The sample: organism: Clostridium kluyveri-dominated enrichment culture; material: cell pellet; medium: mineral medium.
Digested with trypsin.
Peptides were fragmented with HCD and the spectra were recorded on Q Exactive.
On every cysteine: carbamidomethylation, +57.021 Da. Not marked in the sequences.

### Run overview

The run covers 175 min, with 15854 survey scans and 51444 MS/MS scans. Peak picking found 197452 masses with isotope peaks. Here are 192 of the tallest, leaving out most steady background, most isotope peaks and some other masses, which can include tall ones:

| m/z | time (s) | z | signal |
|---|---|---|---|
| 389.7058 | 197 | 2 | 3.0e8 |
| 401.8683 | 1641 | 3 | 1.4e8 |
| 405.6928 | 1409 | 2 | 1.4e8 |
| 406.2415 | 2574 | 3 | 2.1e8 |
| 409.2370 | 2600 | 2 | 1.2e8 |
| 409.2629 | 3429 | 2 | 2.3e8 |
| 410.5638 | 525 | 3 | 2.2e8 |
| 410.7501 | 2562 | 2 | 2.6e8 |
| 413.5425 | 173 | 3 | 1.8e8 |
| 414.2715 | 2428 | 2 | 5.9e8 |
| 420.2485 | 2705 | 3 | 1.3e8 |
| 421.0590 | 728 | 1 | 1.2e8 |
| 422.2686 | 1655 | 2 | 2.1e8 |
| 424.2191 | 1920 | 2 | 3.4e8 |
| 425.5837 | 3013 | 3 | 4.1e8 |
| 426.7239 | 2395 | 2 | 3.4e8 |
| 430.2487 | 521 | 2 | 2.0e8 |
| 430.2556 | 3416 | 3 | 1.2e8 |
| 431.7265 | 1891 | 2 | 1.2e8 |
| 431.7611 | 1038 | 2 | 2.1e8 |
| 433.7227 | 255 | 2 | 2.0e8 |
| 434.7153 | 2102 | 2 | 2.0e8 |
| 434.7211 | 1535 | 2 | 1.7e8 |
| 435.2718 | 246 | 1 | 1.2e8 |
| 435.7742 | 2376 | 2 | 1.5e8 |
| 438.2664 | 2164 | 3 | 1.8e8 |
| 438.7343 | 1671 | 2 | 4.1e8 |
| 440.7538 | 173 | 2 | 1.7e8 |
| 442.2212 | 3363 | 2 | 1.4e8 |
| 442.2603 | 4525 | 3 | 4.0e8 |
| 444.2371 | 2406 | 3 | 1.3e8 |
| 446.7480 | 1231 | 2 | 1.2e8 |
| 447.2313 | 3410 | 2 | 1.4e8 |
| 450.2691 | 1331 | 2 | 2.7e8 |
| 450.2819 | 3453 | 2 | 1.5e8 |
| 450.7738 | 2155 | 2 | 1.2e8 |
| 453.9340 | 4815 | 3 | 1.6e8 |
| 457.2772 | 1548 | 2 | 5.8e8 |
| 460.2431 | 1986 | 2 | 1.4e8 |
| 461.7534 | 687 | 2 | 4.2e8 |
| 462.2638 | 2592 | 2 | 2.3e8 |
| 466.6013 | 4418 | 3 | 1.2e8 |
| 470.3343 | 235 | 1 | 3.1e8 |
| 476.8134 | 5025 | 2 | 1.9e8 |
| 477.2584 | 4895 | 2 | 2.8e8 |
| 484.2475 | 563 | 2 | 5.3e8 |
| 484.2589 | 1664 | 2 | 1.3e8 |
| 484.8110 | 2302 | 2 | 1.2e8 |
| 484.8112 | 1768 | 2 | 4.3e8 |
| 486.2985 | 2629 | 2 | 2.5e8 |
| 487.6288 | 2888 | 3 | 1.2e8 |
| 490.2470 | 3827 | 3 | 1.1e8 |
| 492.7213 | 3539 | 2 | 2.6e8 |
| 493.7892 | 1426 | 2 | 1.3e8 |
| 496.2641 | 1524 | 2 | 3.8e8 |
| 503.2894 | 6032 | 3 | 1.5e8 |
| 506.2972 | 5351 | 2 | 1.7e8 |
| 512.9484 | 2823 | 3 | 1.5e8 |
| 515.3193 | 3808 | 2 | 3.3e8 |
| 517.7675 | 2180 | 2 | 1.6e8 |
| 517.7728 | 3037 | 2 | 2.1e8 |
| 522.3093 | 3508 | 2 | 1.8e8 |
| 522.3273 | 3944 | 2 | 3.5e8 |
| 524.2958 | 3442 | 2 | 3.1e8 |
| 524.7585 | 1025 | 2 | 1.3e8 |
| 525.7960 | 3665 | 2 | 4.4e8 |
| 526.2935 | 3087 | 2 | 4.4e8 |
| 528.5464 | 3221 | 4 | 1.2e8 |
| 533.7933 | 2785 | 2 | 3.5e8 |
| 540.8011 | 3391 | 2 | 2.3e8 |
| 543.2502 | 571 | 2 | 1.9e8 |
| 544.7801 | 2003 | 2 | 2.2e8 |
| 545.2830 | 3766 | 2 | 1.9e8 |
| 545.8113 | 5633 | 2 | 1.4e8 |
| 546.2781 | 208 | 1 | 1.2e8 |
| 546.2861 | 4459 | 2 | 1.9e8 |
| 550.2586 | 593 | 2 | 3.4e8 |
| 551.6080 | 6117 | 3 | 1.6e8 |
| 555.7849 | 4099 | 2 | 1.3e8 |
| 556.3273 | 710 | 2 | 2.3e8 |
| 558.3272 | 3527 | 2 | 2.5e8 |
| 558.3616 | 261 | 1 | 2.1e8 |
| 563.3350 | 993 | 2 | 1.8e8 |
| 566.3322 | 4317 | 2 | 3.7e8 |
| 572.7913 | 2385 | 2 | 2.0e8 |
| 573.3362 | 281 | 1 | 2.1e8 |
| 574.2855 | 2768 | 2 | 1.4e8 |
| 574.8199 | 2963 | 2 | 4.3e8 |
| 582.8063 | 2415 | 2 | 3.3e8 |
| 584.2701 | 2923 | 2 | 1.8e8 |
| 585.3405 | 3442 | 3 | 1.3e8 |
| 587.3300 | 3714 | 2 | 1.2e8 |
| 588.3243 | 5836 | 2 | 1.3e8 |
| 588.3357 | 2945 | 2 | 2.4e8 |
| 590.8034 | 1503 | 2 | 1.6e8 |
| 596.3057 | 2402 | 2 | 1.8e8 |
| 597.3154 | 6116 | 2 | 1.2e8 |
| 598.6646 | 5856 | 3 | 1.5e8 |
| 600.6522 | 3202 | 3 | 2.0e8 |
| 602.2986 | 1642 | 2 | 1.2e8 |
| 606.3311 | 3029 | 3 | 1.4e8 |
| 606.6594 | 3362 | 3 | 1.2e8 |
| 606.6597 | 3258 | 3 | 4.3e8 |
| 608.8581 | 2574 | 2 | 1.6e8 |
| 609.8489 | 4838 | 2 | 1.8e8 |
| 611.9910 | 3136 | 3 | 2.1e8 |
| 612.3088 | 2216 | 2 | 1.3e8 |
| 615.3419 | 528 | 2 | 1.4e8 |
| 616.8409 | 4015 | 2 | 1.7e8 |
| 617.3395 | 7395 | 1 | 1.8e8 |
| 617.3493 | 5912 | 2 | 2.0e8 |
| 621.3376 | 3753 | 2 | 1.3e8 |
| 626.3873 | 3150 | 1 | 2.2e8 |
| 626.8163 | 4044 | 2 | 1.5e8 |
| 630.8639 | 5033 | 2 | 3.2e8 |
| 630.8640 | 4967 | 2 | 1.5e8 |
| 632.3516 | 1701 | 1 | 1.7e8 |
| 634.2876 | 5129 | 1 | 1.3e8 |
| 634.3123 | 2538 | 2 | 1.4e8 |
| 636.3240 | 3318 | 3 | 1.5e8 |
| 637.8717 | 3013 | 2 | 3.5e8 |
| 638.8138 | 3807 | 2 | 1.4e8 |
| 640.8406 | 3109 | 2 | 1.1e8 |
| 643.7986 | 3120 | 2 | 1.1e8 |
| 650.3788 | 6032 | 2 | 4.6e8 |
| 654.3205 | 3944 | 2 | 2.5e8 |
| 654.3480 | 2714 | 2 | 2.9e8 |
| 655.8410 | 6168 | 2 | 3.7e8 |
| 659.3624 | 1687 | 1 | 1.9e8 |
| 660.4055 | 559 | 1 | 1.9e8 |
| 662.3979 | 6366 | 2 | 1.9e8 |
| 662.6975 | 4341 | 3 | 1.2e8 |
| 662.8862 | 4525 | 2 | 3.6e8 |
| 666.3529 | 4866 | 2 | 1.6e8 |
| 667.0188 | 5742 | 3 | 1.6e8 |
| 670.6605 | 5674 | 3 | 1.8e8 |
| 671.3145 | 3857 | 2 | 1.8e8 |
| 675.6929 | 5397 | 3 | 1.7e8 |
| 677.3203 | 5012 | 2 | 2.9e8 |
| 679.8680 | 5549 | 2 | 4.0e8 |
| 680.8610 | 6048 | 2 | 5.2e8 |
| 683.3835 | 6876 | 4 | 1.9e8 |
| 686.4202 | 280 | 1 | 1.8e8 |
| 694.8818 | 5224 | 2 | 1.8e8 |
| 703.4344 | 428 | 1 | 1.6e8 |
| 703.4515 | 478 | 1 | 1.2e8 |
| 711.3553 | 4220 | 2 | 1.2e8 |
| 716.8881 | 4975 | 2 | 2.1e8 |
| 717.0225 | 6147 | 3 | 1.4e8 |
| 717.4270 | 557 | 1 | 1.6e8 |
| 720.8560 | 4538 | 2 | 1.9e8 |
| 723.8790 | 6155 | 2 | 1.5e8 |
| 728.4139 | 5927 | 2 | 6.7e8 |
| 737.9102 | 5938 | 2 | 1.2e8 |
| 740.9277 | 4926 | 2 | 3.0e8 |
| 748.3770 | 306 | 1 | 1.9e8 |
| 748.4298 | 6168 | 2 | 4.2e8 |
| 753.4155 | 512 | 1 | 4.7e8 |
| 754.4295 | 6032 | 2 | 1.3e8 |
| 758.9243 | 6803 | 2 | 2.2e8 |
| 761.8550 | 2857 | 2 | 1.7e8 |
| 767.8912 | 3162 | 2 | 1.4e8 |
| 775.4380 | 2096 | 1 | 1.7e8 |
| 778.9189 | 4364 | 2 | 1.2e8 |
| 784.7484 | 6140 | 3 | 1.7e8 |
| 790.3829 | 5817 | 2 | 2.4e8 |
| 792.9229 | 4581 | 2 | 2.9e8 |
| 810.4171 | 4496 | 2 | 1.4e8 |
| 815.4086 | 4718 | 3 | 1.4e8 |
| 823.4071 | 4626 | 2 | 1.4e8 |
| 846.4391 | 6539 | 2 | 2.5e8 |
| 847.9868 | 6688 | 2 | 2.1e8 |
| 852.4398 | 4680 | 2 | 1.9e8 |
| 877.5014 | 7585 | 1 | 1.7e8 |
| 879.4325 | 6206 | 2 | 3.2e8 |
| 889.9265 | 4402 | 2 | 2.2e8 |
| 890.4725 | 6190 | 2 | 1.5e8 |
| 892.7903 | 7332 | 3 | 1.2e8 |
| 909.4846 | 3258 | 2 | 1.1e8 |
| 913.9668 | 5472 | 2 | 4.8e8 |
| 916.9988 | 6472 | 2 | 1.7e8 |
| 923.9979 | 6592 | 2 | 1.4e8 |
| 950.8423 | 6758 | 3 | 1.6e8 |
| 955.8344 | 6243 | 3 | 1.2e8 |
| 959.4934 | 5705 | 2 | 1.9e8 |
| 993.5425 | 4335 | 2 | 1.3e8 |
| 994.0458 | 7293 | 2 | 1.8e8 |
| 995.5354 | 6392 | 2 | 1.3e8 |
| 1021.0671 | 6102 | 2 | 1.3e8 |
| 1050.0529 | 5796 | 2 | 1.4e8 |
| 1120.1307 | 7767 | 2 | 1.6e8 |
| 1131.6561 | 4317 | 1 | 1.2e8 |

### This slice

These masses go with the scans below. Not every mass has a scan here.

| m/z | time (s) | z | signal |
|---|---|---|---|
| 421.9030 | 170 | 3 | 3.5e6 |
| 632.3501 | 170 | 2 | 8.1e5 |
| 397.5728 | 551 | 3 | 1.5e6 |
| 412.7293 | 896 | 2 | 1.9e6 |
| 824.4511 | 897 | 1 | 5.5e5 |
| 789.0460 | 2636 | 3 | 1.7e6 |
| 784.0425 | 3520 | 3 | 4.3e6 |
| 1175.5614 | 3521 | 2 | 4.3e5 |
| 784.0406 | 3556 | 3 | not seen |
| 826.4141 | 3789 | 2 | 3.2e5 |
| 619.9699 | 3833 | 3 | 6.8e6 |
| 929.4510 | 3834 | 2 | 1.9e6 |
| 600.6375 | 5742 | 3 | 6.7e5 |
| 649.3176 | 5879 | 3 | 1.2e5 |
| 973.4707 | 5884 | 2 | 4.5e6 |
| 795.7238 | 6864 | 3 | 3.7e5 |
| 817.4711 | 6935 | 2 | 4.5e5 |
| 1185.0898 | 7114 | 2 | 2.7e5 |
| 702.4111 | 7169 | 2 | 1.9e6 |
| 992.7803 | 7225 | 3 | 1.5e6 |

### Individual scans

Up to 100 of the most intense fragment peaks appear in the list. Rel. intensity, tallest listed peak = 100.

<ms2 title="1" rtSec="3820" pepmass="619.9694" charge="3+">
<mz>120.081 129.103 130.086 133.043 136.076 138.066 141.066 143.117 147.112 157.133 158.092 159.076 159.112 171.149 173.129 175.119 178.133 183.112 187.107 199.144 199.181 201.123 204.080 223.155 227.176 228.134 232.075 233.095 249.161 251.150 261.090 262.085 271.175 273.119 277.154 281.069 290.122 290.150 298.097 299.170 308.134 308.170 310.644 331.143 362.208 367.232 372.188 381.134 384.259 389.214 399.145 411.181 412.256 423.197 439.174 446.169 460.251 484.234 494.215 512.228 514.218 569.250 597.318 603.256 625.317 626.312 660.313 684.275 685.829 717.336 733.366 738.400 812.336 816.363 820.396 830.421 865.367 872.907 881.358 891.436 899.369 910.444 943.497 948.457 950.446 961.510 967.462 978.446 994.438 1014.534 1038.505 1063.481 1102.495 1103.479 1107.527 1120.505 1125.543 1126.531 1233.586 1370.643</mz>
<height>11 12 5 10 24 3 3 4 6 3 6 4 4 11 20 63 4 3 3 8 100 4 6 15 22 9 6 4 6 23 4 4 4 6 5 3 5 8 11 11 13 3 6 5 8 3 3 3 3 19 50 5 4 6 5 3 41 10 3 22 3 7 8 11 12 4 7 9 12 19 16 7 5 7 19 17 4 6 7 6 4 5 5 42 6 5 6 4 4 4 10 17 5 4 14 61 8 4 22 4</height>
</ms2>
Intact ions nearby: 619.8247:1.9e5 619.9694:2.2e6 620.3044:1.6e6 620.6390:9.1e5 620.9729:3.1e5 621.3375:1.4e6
Peaks accounted for: Imm-C(cam) at 133.043; internal-AS-H2O at 141.066; y1-NH3 at 158.092; internal-AS at 159.076; internal-SI-CO at 173.129; y1 at 175.119; internal-SI-H2O at 183.112; a2 at 199.181; internal-SI at 201.123; internal-CA-CO at 204.080; internal-HL-CO at 223.155; b2 at 227.176; internal-CA at 232.075; internal-HL at 251.150; internal-TC at 262.085; y2-NH3 at 273.119; y2 at 290.150; internal-CH at 298.097; internal-HLG at 308.170; y5++ at 310.644; internal-CAV at 331.143; y3-NH3 at 372.188; internal-TCH-H2O at 381.134; y3 at 389.214; internal-TCH at 399.145; internal-CHL at 411.181; internal-HLGN(deam) at 423.197; internal-CAVD at 446.169; y4 at 460.251; b9++ at 484.234; internal-ITCH at 512.228; a5 at 597.318; y5-NH3 at 603.256; b5 at 625.317; y13++ at 685.829; y6 at 733.366; b6 at 738.400; y15++ at 816.363; y7 at 820.396; y16++ at 872.907; y8 at 891.436; b8 at 910.444; y9 at 948.457; b9-NH3 at 950.446; b9 at 967.462; b10 at 1038.505; y10 at 1063.481; y11-H2O at 1102.495; y11-NH3 at 1103.479; b11-H2O at 1107.527; y11 at 1120.505; b11 at 1125.543; y12 at 1233.586; y13 at 1370.643
Proposed peptides: {"IITCHLGN(deam)GASICAVDR": 0.99}

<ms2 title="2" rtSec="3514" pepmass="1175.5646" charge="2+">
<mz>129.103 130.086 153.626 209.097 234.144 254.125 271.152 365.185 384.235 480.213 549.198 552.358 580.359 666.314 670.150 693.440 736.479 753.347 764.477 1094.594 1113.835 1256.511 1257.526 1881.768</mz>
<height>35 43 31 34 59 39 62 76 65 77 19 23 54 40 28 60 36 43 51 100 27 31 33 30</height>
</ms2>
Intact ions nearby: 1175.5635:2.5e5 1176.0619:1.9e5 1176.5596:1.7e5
Peaks accounted for: y1-H2O at 129.103; y1-NH3 at 130.086; y2 at 234.144; b2-NH3 at 254.125; b2 at 271.152; y3 at 365.185; b3 at 384.235; y4 at 480.213; a5 at 552.358; b5 at 580.359; y6 at 666.314; b6 at 693.440; a7 at 736.479; y7 at 753.347; b7 at 764.477; b11 at 1094.594; y11 at 1256.511; y11 13C at 1257.526
Proposed peptides: {"NRIPVIAGTGN(deam)NCTQSSVDMSK": 0.85}

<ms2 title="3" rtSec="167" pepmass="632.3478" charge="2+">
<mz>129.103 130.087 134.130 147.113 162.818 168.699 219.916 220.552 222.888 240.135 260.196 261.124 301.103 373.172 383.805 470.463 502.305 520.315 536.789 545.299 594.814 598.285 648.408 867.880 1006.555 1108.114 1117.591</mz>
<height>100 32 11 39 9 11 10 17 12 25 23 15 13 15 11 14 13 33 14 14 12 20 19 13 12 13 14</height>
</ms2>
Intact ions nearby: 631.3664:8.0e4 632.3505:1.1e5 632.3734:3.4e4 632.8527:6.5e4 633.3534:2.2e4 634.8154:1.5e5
Peaks accounted for: y1-H2O at 129.103; y1-NH3 at 130.087; y1 at 147.113; b2-H2O at 240.135; y2 at 260.196; internal-PY at 261.124; b3 at 373.172; y4-H2O at 502.305; y4 at 520.315; b5-H2O at 598.285; y5 at 648.408; y8 at 1006.555; b9 at 1117.591
Proposed peptides: {"KEDKDKPYIK": 0.90}

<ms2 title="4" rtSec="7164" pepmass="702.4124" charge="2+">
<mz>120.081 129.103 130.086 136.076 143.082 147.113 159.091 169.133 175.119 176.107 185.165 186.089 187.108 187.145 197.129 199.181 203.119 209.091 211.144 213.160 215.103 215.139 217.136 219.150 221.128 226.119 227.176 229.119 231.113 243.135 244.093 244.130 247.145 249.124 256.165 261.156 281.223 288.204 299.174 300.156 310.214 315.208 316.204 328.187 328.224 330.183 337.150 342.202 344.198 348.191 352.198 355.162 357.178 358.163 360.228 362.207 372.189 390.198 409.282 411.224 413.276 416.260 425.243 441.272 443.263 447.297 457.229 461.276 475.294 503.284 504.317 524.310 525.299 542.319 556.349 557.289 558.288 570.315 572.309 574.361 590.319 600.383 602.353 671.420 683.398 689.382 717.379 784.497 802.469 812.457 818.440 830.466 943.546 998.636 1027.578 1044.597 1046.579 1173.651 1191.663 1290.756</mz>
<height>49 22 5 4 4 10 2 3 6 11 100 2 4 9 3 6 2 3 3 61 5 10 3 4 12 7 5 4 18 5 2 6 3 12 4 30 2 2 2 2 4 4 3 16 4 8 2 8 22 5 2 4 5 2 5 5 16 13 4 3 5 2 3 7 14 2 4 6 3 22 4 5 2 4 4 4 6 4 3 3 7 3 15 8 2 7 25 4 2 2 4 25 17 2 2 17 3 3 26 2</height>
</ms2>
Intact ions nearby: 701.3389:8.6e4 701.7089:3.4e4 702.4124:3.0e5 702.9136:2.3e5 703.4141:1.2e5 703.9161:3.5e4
Peaks accounted for: Imm-F at 120.081; y1-H2O at 129.103; y1-NH3 at 130.086; y1 at 147.113; a2 at 185.165; internal-DV-CO at 187.108; internal-TL-CO at 187.145; internal-TL-H2O at 197.129; internal-LL-CO at 199.181; b2 at 213.160; internal-DV at 215.103; internal-TL at 215.139; internal-VF-CO at 219.150; internal-FT-CO at 221.128; internal-LL at 227.176; internal-LD at 229.119; internal-FT-H2O at 231.113; internal-LE at 243.135; internal-EN at 244.093; y2-NH3 at 244.130; internal-VF at 247.145; internal-FT at 249.124; y2 at 261.156; internal-TLL-H2O at 310.214; internal-LDV at 328.187; internal-TLL at 328.224; internal-VFT-H2O at 330.183; internal-LLD at 342.202; internal-FTL-H2O at 344.198; internal-VFT at 348.191; internal-LEN at 357.178; b3 at 360.228; internal-FTL at 362.207; y3-H2O at 372.189; y3 at 390.198; internal-LLDV at 441.272; b4-H2O at 443.263; internal-DVLE at 457.229; b4 at 461.276; internal-FTLL at 475.294; y4 at 503.284; b5-H2O at 556.349; b5 at 574.361; y5 at 602.353; y6 at 717.379; b7 at 802.469; y7-H2O at 812.457; y7 at 830.466; y8 at 943.546; y9 at 1044.597; y10-H2O at 1173.651; y10 at 1191.663
Proposed peptides: {"IVFTLLDVLENK": 0.99}

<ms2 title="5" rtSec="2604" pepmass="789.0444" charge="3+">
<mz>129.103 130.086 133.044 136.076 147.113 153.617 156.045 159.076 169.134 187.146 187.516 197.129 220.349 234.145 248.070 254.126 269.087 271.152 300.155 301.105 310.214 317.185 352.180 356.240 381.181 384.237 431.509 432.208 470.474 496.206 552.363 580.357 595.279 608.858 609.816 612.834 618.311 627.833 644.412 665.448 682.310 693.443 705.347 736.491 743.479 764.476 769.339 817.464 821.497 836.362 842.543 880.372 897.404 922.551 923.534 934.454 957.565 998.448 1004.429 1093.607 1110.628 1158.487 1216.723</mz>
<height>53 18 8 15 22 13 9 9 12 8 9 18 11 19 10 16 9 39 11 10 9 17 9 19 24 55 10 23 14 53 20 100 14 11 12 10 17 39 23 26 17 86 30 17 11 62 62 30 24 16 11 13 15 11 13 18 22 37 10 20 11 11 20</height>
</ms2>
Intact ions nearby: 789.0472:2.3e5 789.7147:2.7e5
Against scan 2, the neutral mass is about 15.00 Da heavier. Shared peaks include that scan's b2, b3, b5, b6, b7 and y2.
Peaks accounted for: y1-H2O at 129.103; y1-NH3 at 130.086; Imm-C(cam) at 133.044; y1 at 147.113; internal-GT at 159.076; internal-PV-CO at 169.134; internal-PV at 197.129; y2 at 234.145; b2-NH3 at 254.126; b2 at 271.152; internal-IPV at 310.214; y3-CH4SO at 317.185; a3 at 356.240; y3 at 381.181; b3 at 384.237; y4-CH4SO at 432.208; y4 at 496.206; a5 at 552.363; b5 at 580.357; y5 at 595.279; y6-CH4SO at 618.311; a6 at 665.448; y6 at 682.310; b6 at 693.443; y7-CH4SO at 705.347; b7 at 764.476; y7 at 769.339; b8 at 821.497; y8-NH3 at 880.372; y8 at 897.404; b9 at 922.551; y9-CH4SO at 934.454; y9 at 998.448; b11 at 1093.607; y10 at 1158.487
Proposed peptides: {"NRIPVIAGTGNNCTQSSVDM(ox)SK": 0.99}

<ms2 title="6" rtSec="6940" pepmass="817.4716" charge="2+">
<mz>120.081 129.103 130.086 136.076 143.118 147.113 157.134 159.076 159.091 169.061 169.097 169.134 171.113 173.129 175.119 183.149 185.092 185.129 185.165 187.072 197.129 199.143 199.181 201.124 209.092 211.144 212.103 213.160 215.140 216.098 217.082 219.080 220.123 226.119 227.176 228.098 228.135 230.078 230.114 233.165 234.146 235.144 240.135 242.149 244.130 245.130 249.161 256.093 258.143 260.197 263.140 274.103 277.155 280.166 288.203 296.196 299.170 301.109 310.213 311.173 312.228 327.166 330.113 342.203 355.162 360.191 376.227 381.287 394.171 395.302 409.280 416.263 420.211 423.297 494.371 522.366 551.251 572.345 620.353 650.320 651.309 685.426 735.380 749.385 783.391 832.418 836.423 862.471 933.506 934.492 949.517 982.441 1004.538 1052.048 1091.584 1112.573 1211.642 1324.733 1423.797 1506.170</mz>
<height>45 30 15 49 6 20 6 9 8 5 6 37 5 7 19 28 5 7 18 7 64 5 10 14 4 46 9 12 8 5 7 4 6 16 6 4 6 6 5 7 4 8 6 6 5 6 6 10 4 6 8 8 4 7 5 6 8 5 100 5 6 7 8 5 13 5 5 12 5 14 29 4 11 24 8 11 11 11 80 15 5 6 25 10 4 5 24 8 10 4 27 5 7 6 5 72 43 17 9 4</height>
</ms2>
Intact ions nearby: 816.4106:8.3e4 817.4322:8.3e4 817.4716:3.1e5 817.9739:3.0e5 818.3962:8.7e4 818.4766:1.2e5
Peaks accounted for: Imm-F at 120.081; Imm-Y at 136.076; internal-PV-CO at 169.134; y1 at 175.119; a2 at 183.149; internal-VI-CO at 185.165; internal-PV at 197.129; b2 at 211.144; internal-VI at 213.160; internal-LT at 215.140; internal-TN(deam) at 217.082; internal-VY-CO at 235.144; internal-QI at 242.149; internal-YL-CO at 249.161; internal-TN(deam)G-H2O at 256.093; internal-VY at 263.140; internal-TN(deam)G at 274.103; internal-YL at 277.155; y2 at 288.203; b3 at 310.213; internal-VIV at 312.228; a4 at 395.302; internal-PVIV at 409.280; y3 at 416.263; b4 at 423.297; a5 at 494.371; b5 at 522.366; internal-PVIVY at 572.345; y5 at 620.353; b6 at 685.426; y6 at 735.380; y7 at 836.423; y8 at 949.517; y9 at 1112.573; y10 at 1211.642; y11 at 1324.733; y12 at 1423.797
Proposed peptides: {"IPVIVYLTN(deam)GFQIR": 0.99}

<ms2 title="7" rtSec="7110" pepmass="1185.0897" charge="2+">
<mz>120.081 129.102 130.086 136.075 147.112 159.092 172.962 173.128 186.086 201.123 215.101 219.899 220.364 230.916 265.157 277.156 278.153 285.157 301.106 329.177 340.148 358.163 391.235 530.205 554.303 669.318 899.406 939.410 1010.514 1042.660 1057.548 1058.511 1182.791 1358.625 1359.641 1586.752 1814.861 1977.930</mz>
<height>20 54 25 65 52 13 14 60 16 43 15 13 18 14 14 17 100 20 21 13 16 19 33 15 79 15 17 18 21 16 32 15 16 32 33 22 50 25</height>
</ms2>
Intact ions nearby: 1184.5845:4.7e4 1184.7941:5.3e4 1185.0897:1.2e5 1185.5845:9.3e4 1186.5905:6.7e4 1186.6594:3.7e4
Peaks accounted for: y1-H2O at 129.102; y1-NH3 at 130.086; Imm-Y at 136.075; y1 at 147.112; a2 at 173.128; b2 at 201.123; internal-DV at 215.101; internal-YI at 277.156; y2 at 278.153; internal-ELD-H2O at 340.148; internal-ELD at 358.163; y3 at 391.235; y4 at 554.303; y5 at 669.318; y8 at 1010.514; b9 at 1057.548; b12 at 1358.625; b14 at 1586.752; b16 at 1814.861; b17 at 1977.930
Proposed peptides: {"TVLDTLREEGEDVELDYIMK at M+1": 0.90}

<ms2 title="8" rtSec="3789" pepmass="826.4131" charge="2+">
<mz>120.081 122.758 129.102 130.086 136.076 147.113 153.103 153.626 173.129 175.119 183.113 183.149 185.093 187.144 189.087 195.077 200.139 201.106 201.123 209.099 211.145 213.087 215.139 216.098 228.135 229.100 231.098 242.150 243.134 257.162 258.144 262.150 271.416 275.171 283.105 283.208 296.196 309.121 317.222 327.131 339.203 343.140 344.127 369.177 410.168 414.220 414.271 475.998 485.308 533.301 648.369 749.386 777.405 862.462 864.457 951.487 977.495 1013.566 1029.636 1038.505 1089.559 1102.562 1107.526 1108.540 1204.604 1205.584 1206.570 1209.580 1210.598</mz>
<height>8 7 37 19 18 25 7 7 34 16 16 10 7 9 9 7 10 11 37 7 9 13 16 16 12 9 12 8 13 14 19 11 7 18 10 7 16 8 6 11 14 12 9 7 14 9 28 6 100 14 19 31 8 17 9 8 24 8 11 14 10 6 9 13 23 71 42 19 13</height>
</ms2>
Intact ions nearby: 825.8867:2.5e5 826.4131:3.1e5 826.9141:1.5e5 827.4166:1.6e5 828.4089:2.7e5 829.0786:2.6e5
Peaks accounted for: y1-H2O at 129.102; y1-NH3 at 130.086; Imm-Y at 136.076; y1 at 147.113; a2 at 173.129; b2-H2O at 183.113; b2 at 201.123; y2-H2O at 257.162; y2-NH3 at 258.144; y2 at 275.171; b3-H2O at 296.196; internal-PLQ at 339.203; y4 at 485.308; y5 at 648.369; y6 at 777.405; y7 at 864.457; y8 at 951.487; y9 at 1038.505; y11 at 1209.580
Proposed peptides: {"ISLEGNSSSEYPLQK": 0.99}

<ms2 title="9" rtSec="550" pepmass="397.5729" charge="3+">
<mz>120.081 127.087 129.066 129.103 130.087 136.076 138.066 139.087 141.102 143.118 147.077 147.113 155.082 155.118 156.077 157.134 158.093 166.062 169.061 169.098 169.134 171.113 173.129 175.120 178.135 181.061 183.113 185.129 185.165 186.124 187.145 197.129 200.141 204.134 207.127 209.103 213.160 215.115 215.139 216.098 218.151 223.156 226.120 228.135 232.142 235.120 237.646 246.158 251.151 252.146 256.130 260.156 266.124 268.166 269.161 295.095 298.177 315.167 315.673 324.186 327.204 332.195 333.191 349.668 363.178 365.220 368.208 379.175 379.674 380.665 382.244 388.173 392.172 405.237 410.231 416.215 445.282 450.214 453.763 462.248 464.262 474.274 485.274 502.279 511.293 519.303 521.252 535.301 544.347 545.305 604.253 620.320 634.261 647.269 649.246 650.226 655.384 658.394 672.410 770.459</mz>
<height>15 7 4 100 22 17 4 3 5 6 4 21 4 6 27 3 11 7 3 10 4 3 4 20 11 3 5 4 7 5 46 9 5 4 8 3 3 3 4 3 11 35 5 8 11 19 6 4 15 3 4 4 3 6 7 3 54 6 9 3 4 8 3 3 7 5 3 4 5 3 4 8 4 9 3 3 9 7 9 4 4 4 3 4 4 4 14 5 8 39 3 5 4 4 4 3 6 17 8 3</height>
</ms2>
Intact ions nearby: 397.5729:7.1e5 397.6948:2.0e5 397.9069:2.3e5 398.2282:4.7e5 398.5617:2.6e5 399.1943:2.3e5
Peaks accounted for: y1-H2O at 129.103; y1-NH3 at 130.087; y1 at 147.113; b2-NH3 at 169.098; b4-NH3++ at 183.113; b2 at 186.124; y2-H2O at 200.141; y2 at 218.151; b5-H2O++ at 251.151; b5++ at 260.156; b3-NH3 at 268.166; y3-NH3 at 315.167; b6-NH3++ at 315.673; b6++ at 324.186; internal-VLN at 327.204; y3 at 332.195; internal-PHQ at 363.178; b4-NH3 at 365.220; b4 at 382.244; y7++ at 405.237; y4 at 445.282; y8++ at 453.763; internal-VPHQ at 462.248; b5-NH3 at 502.279; b5 at 519.303; y5 at 544.347; y6-NH3 at 655.384; y6 at 672.410
Proposed peptides: {"KGVPHQVLNAK": 0.99}

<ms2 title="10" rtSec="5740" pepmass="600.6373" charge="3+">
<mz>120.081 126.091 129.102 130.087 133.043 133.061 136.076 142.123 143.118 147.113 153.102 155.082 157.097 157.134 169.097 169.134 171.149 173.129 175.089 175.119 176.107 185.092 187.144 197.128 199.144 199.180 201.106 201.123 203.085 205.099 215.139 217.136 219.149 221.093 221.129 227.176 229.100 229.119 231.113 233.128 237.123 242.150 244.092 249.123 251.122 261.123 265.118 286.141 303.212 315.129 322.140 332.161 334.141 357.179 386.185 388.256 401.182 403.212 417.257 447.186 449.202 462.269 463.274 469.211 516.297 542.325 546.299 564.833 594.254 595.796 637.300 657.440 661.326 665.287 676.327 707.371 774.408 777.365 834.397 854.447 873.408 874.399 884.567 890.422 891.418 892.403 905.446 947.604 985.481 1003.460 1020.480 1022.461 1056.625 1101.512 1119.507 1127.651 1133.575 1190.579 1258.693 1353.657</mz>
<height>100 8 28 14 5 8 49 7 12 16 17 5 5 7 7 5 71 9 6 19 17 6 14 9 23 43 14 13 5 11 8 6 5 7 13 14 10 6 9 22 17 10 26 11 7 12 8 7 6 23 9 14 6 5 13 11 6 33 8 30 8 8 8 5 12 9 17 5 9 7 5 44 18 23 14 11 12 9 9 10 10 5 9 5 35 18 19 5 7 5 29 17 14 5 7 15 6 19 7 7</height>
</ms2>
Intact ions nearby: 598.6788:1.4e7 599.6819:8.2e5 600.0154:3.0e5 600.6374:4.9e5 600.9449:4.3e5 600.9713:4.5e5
Peaks accounted for: Imm-F at 120.081; y1-H2O at 129.102; y1-NH3 at 130.087; Imm-Y at 136.076; y1 at 147.113; a2 at 171.149; b2 at 199.144; internal-GID at 286.141; y2 at 303.212; internal-TYG at 322.140; y3 at 417.257; internal-YGID at 449.202; internal-FTYG at 469.211; y4 at 546.299; y10++ at 595.796; y5 at 661.326; y6 at 774.408; y7 at 905.446; y8-NH3 at 1003.460; y8 at 1020.480; y9 at 1133.575; y10 at 1190.579; y11 at 1353.657
Proposed peptides: {"VVFTYGIDMLDENRK": 0.99}

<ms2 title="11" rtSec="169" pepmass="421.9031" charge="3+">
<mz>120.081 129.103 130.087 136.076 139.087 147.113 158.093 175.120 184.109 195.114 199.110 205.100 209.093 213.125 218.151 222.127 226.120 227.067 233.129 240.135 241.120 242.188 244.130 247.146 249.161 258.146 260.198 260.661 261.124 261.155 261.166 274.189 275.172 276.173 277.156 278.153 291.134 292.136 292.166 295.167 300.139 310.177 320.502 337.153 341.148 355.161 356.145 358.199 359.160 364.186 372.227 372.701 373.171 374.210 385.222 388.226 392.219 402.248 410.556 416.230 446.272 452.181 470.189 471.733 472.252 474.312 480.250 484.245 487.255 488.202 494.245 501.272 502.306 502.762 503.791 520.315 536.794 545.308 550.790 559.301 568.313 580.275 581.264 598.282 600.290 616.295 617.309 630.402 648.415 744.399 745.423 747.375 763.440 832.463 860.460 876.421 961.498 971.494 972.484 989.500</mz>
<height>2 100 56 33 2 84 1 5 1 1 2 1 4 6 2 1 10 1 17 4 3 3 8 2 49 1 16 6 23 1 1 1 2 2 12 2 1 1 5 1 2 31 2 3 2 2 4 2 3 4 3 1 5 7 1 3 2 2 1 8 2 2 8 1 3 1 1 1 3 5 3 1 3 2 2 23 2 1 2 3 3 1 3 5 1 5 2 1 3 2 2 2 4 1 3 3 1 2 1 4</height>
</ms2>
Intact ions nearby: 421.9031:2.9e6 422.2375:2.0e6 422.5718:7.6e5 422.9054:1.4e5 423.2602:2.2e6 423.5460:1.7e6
The same neutral mass as scan 3, in a different charge state and at about the same time. Shared peaks include scan 3's b3, y1, y2, y4 and y5.
Peaks accounted for: y1-H2O at 129.103; y1-NH3 at 130.087; Imm-Y at 136.076; y1 at 147.113; internal-PY-CO at 233.129; b2-H2O at 240.135; b2-NH3 at 241.120; y2-H2O at 242.188; internal-DK at 244.130; internal-YI-CO at 249.161; b2 at 258.146; y2 at 260.198; y4++ at 260.661; internal-PY at 261.124; internal-YI at 277.156; b5-NH3++ at 300.139; b3-H2O at 355.161; b3-NH3 at 356.145; internal-DKD at 359.160; b6-NH3++ at 364.186; internal-KDK at 372.227; b6++ at 372.701; b3 at 373.171; internal-PYI at 374.210; p-NH3+++ at 416.230; y7++ at 446.272; b4-NH3 at 484.245; internal-DKDK at 487.255; internal-EDKD at 488.202; b8-NH3++ at 494.245; b4 at 501.272; y4-H2O at 502.306; b8++ at 502.762; y8++ at 503.791; y4 at 520.315; b9-NH3++ at 550.790; b9++ at 559.301; y9++ at 568.313; b5-H2O at 598.282; b5 at 616.295; y5 at 648.415; b6 at 744.399; y6-H2O at 745.423; y6 at 763.440
Proposed peptides: {"KEDKDKPYIK": 0.99}

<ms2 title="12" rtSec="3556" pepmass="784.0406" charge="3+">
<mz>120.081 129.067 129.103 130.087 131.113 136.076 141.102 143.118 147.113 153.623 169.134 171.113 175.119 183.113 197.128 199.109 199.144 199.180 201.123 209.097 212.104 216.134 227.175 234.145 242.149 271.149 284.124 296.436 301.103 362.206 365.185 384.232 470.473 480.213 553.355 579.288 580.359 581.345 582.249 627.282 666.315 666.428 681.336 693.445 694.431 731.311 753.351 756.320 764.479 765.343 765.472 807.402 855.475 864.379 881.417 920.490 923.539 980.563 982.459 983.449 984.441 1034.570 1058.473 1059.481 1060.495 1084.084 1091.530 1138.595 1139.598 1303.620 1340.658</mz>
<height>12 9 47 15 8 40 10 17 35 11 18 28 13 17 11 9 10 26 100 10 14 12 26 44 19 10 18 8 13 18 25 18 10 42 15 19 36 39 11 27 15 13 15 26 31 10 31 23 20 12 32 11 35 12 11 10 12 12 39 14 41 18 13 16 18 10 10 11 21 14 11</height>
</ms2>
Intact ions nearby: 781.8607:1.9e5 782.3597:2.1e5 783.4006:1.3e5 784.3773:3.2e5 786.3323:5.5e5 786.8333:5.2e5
The same neutral mass as scan 2, in a different charge state. A modification may sit on another residue here, which would move the fragments between the two sites. Recurring here: scan 2's y2, y3, y4, y6 and y7.
Peaks accounted for: y1-H2O at 129.103; y1-NH3 at 130.087; y1 at 147.113; y2-H2O at 216.134; y2 at 234.145; y3 at 365.185; y4 at 480.213; y5 at 579.288; b5 at 581.345; y6 at 666.315; b6 at 694.431; y7 at 753.351; y14-NH3++ at 756.320; b7 at 765.472; y8-NH3 at 864.379; y8 at 881.417; b9 at 923.539; b10 at 980.563; y9 at 982.459; y19++ at 983.449
Proposed peptides: {"N(deam)RIPVIAGTGNNCTQSSVDMSK": 0.70}

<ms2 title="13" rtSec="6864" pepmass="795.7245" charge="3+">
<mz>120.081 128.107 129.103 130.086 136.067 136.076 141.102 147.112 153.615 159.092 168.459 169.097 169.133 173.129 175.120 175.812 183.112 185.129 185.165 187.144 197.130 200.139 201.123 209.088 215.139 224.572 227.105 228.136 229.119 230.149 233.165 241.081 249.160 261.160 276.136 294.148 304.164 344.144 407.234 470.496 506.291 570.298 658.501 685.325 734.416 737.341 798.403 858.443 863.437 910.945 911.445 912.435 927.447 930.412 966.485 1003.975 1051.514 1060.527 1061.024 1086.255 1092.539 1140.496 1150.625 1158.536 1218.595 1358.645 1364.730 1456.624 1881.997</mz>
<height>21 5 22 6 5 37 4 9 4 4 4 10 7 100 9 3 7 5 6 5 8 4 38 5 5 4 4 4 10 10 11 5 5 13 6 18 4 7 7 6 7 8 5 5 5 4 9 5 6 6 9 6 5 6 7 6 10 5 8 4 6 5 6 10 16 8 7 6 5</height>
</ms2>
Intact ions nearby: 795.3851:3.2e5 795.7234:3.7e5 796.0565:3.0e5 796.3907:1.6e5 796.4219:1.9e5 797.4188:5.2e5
Peaks accounted for: y1-H2O at 129.103; y1-NH3 at 130.086; Imm-Y at 136.076; y1 at 147.112; a2 at 173.129; b2-H2O at 183.112; internal-TL-CO at 187.144; internal-TL-H2O at 197.130; b2 at 201.123; internal-TL at 215.139; internal-LD at 229.119; y2-CH4SO at 230.149; y2-H2O at 276.136; y2 at 294.148; internal-EDV at 344.144; y3 at 407.234; y4 at 570.298; y5 at 685.325; y6 at 798.403; y7 at 927.447; y18-CH4SO++ at 1060.527; y18-CH4SO++ 13C at 1061.024; y18++ at 1092.539; b12 at 1358.645; y12 at 1456.624
Proposed peptides: {"TVLDTLREEGEDVELDYIM(ox)K at M+1": 0.99}

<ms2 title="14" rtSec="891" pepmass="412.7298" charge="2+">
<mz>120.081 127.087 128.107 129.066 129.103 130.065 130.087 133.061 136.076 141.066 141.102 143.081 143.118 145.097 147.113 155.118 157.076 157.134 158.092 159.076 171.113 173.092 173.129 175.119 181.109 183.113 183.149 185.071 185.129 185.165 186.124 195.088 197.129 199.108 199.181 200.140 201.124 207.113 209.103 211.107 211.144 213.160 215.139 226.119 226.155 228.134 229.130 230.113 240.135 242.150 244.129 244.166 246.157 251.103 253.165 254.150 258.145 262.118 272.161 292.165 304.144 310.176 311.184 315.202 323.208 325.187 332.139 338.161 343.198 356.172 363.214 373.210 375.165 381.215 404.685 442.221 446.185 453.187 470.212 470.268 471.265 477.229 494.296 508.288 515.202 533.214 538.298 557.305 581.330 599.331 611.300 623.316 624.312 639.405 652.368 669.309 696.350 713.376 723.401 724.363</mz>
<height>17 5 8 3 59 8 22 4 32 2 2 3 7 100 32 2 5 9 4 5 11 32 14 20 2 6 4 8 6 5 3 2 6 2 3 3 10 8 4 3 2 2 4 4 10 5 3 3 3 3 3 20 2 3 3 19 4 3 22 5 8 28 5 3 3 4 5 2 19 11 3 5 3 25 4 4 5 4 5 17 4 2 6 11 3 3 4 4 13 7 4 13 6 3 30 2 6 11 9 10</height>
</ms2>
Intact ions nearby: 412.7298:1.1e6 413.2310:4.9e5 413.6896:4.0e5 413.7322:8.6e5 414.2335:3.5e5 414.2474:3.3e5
Peaks accounted for: y1-H2O at 129.103; y1-NH3 at 130.087; Imm-Y at 136.076; a2 at 145.097; y1 at 147.113; b2 at 173.092; b3-H2O at 226.119; internal-AAS at 230.113; b3 at 244.129; internal-ASI-H2O at 254.150; internal-ASI at 272.161; y2-H2O at 292.165; y2 at 310.176; internal-AASI at 343.198; y3 at 381.215; y4 at 494.296; y5 at 581.330; y6 at 652.368; y7 at 723.401
Proposed peptides: {"TAASIAYK": 0.99}

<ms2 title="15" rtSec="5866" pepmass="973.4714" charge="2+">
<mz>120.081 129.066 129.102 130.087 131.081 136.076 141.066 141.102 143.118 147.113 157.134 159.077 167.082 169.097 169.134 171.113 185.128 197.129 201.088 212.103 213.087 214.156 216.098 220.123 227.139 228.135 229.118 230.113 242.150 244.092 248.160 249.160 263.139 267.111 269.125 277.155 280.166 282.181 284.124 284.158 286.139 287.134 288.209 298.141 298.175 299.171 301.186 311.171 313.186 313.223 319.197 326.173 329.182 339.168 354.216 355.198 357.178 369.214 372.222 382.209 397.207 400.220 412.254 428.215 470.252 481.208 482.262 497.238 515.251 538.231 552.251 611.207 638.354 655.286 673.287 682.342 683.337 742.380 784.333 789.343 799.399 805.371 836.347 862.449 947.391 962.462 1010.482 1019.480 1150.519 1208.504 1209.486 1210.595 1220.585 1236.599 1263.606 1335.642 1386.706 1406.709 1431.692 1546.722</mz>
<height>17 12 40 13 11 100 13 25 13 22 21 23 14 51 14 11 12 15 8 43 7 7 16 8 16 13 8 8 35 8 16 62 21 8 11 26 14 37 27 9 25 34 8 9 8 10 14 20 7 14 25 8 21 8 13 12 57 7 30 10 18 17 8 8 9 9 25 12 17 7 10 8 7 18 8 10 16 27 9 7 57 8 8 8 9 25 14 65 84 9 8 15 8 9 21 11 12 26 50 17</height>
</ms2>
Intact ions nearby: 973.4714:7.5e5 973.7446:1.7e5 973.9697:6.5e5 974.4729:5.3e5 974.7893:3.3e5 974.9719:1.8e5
Peaks accounted for: internal-AG at 129.066; y1-H2O at 129.102; y1-NH3 at 130.087; a2 at 131.081; Imm-Y at 136.076; b2-H2O at 141.066; internal-PA-CO at 141.102; internal-GL-CO at 143.118; y1 at 147.113; internal-AI-CO at 157.134; b2 at 159.077; internal-PA at 169.097; internal-GL at 171.113; internal-AI at 185.128; b3-H2O at 212.103; internal-DP at 213.087; internal-SAG at 216.098; internal-LD at 229.118; b3 at 230.113; internal-AGL at 242.150; y2 at 248.160; b4-H2O at 269.125; internal-PAI at 282.181; internal-DPA at 284.124; internal-GLD at 286.139; b4 at 287.134; y3-H2O at 301.186; y3 at 319.197; internal-LDP at 326.173; internal-SAGL at 329.182; internal-AGLD at 357.178; a5 at 372.222; b5-H2O at 382.209; internal-LDPA at 397.207; b5 at 400.220; internal-YGPY at 481.208; y4 at 482.262; b6-H2O at 497.238; b6 at 515.251; b8 at 683.337; y6 at 742.380; y7 at 799.399; y8 at 962.462; y9 at 1019.480; y10 at 1150.519; y11 at 1263.606; y13 at 1431.692; y14 at 1546.722
Proposed peptides: {"ASAGLDPAIMGYGPYYATK": 0.99}

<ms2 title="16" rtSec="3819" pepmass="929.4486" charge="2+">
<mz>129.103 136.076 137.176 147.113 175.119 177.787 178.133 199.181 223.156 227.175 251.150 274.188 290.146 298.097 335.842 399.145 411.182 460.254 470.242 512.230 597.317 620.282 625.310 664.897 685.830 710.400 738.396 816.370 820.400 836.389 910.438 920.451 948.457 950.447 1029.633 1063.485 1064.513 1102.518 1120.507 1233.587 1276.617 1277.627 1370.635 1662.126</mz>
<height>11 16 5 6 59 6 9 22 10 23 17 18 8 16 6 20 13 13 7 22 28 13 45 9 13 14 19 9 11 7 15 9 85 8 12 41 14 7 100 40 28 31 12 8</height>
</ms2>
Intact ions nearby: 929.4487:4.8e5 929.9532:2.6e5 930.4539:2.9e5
The same neutral mass as scan 1, at another charge and at about the same time. The peaks in common include scan 1's y7, y9, y10, y11, y12, y13, y13++ and y15++.
Peaks accounted for: y1 at 175.119; a2 at 199.181; internal-HL-CO at 223.156; b2 at 227.175; internal-HL at 251.150; y2 at 290.146; internal-CH at 298.097; internal-TCH at 399.145; internal-CHL at 411.182; y4 at 460.254; b4-H2O at 470.242; internal-ITCH at 512.230; a5 at 597.317; y5 at 620.282; b5 at 625.310; y13++ at 685.830; a6 at 710.400; b6 at 738.396; y15++ at 816.370; y7 at 820.400; b8 at 910.438; p-H2O++ at 920.451; y9 at 948.457; b9-NH3 at 950.447; y10 at 1063.485; y11 at 1120.507; y12 at 1233.587; y13 at 1370.635
Proposed peptides: {"IITCHLGN(deam)GASICAVDR": 0.99}

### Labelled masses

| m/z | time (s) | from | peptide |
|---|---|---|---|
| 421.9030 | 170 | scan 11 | KEDKDKPYIK |
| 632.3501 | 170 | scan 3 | KEDKDKPYIK |
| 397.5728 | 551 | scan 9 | KGVPHQVLNAK |
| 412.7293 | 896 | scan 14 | TAASIAYK |
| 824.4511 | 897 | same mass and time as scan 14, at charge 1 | TAASIAYK |
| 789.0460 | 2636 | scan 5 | NRIPVIAGTGNNCTQSSVDM(ox)SK |
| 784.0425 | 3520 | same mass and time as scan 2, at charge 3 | NRIPVIAGTGN(deam)NCTQSSVDMSK |
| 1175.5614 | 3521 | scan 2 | NRIPVIAGTGN(deam)NCTQSSVDMSK |
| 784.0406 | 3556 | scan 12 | N(deam)RIPVIAGTGNNCTQSSVDMSK (uncertain) |
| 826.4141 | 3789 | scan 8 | ISLEGNSSSEYPLQK |
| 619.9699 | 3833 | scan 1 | IITCHLGN(deam)GASICAVDR |
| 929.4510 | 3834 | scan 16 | IITCHLGN(deam)GASICAVDR |
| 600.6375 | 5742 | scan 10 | VVFTYGIDMLDENRK |
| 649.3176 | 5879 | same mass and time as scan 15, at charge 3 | ASAGLDPAIMGYGPYYATK |
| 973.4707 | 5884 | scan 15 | ASAGLDPAIMGYGPYYATK |
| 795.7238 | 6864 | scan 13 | TVLDTLREEGEDVELDYIM(ox)K at M+1 |
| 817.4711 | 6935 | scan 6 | IPVIVYLTN(deam)GFQIR |
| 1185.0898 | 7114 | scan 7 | TVLDTLREEGEDVELDYIMK at M+1 |
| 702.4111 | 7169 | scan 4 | IVFTLLDVLENK |
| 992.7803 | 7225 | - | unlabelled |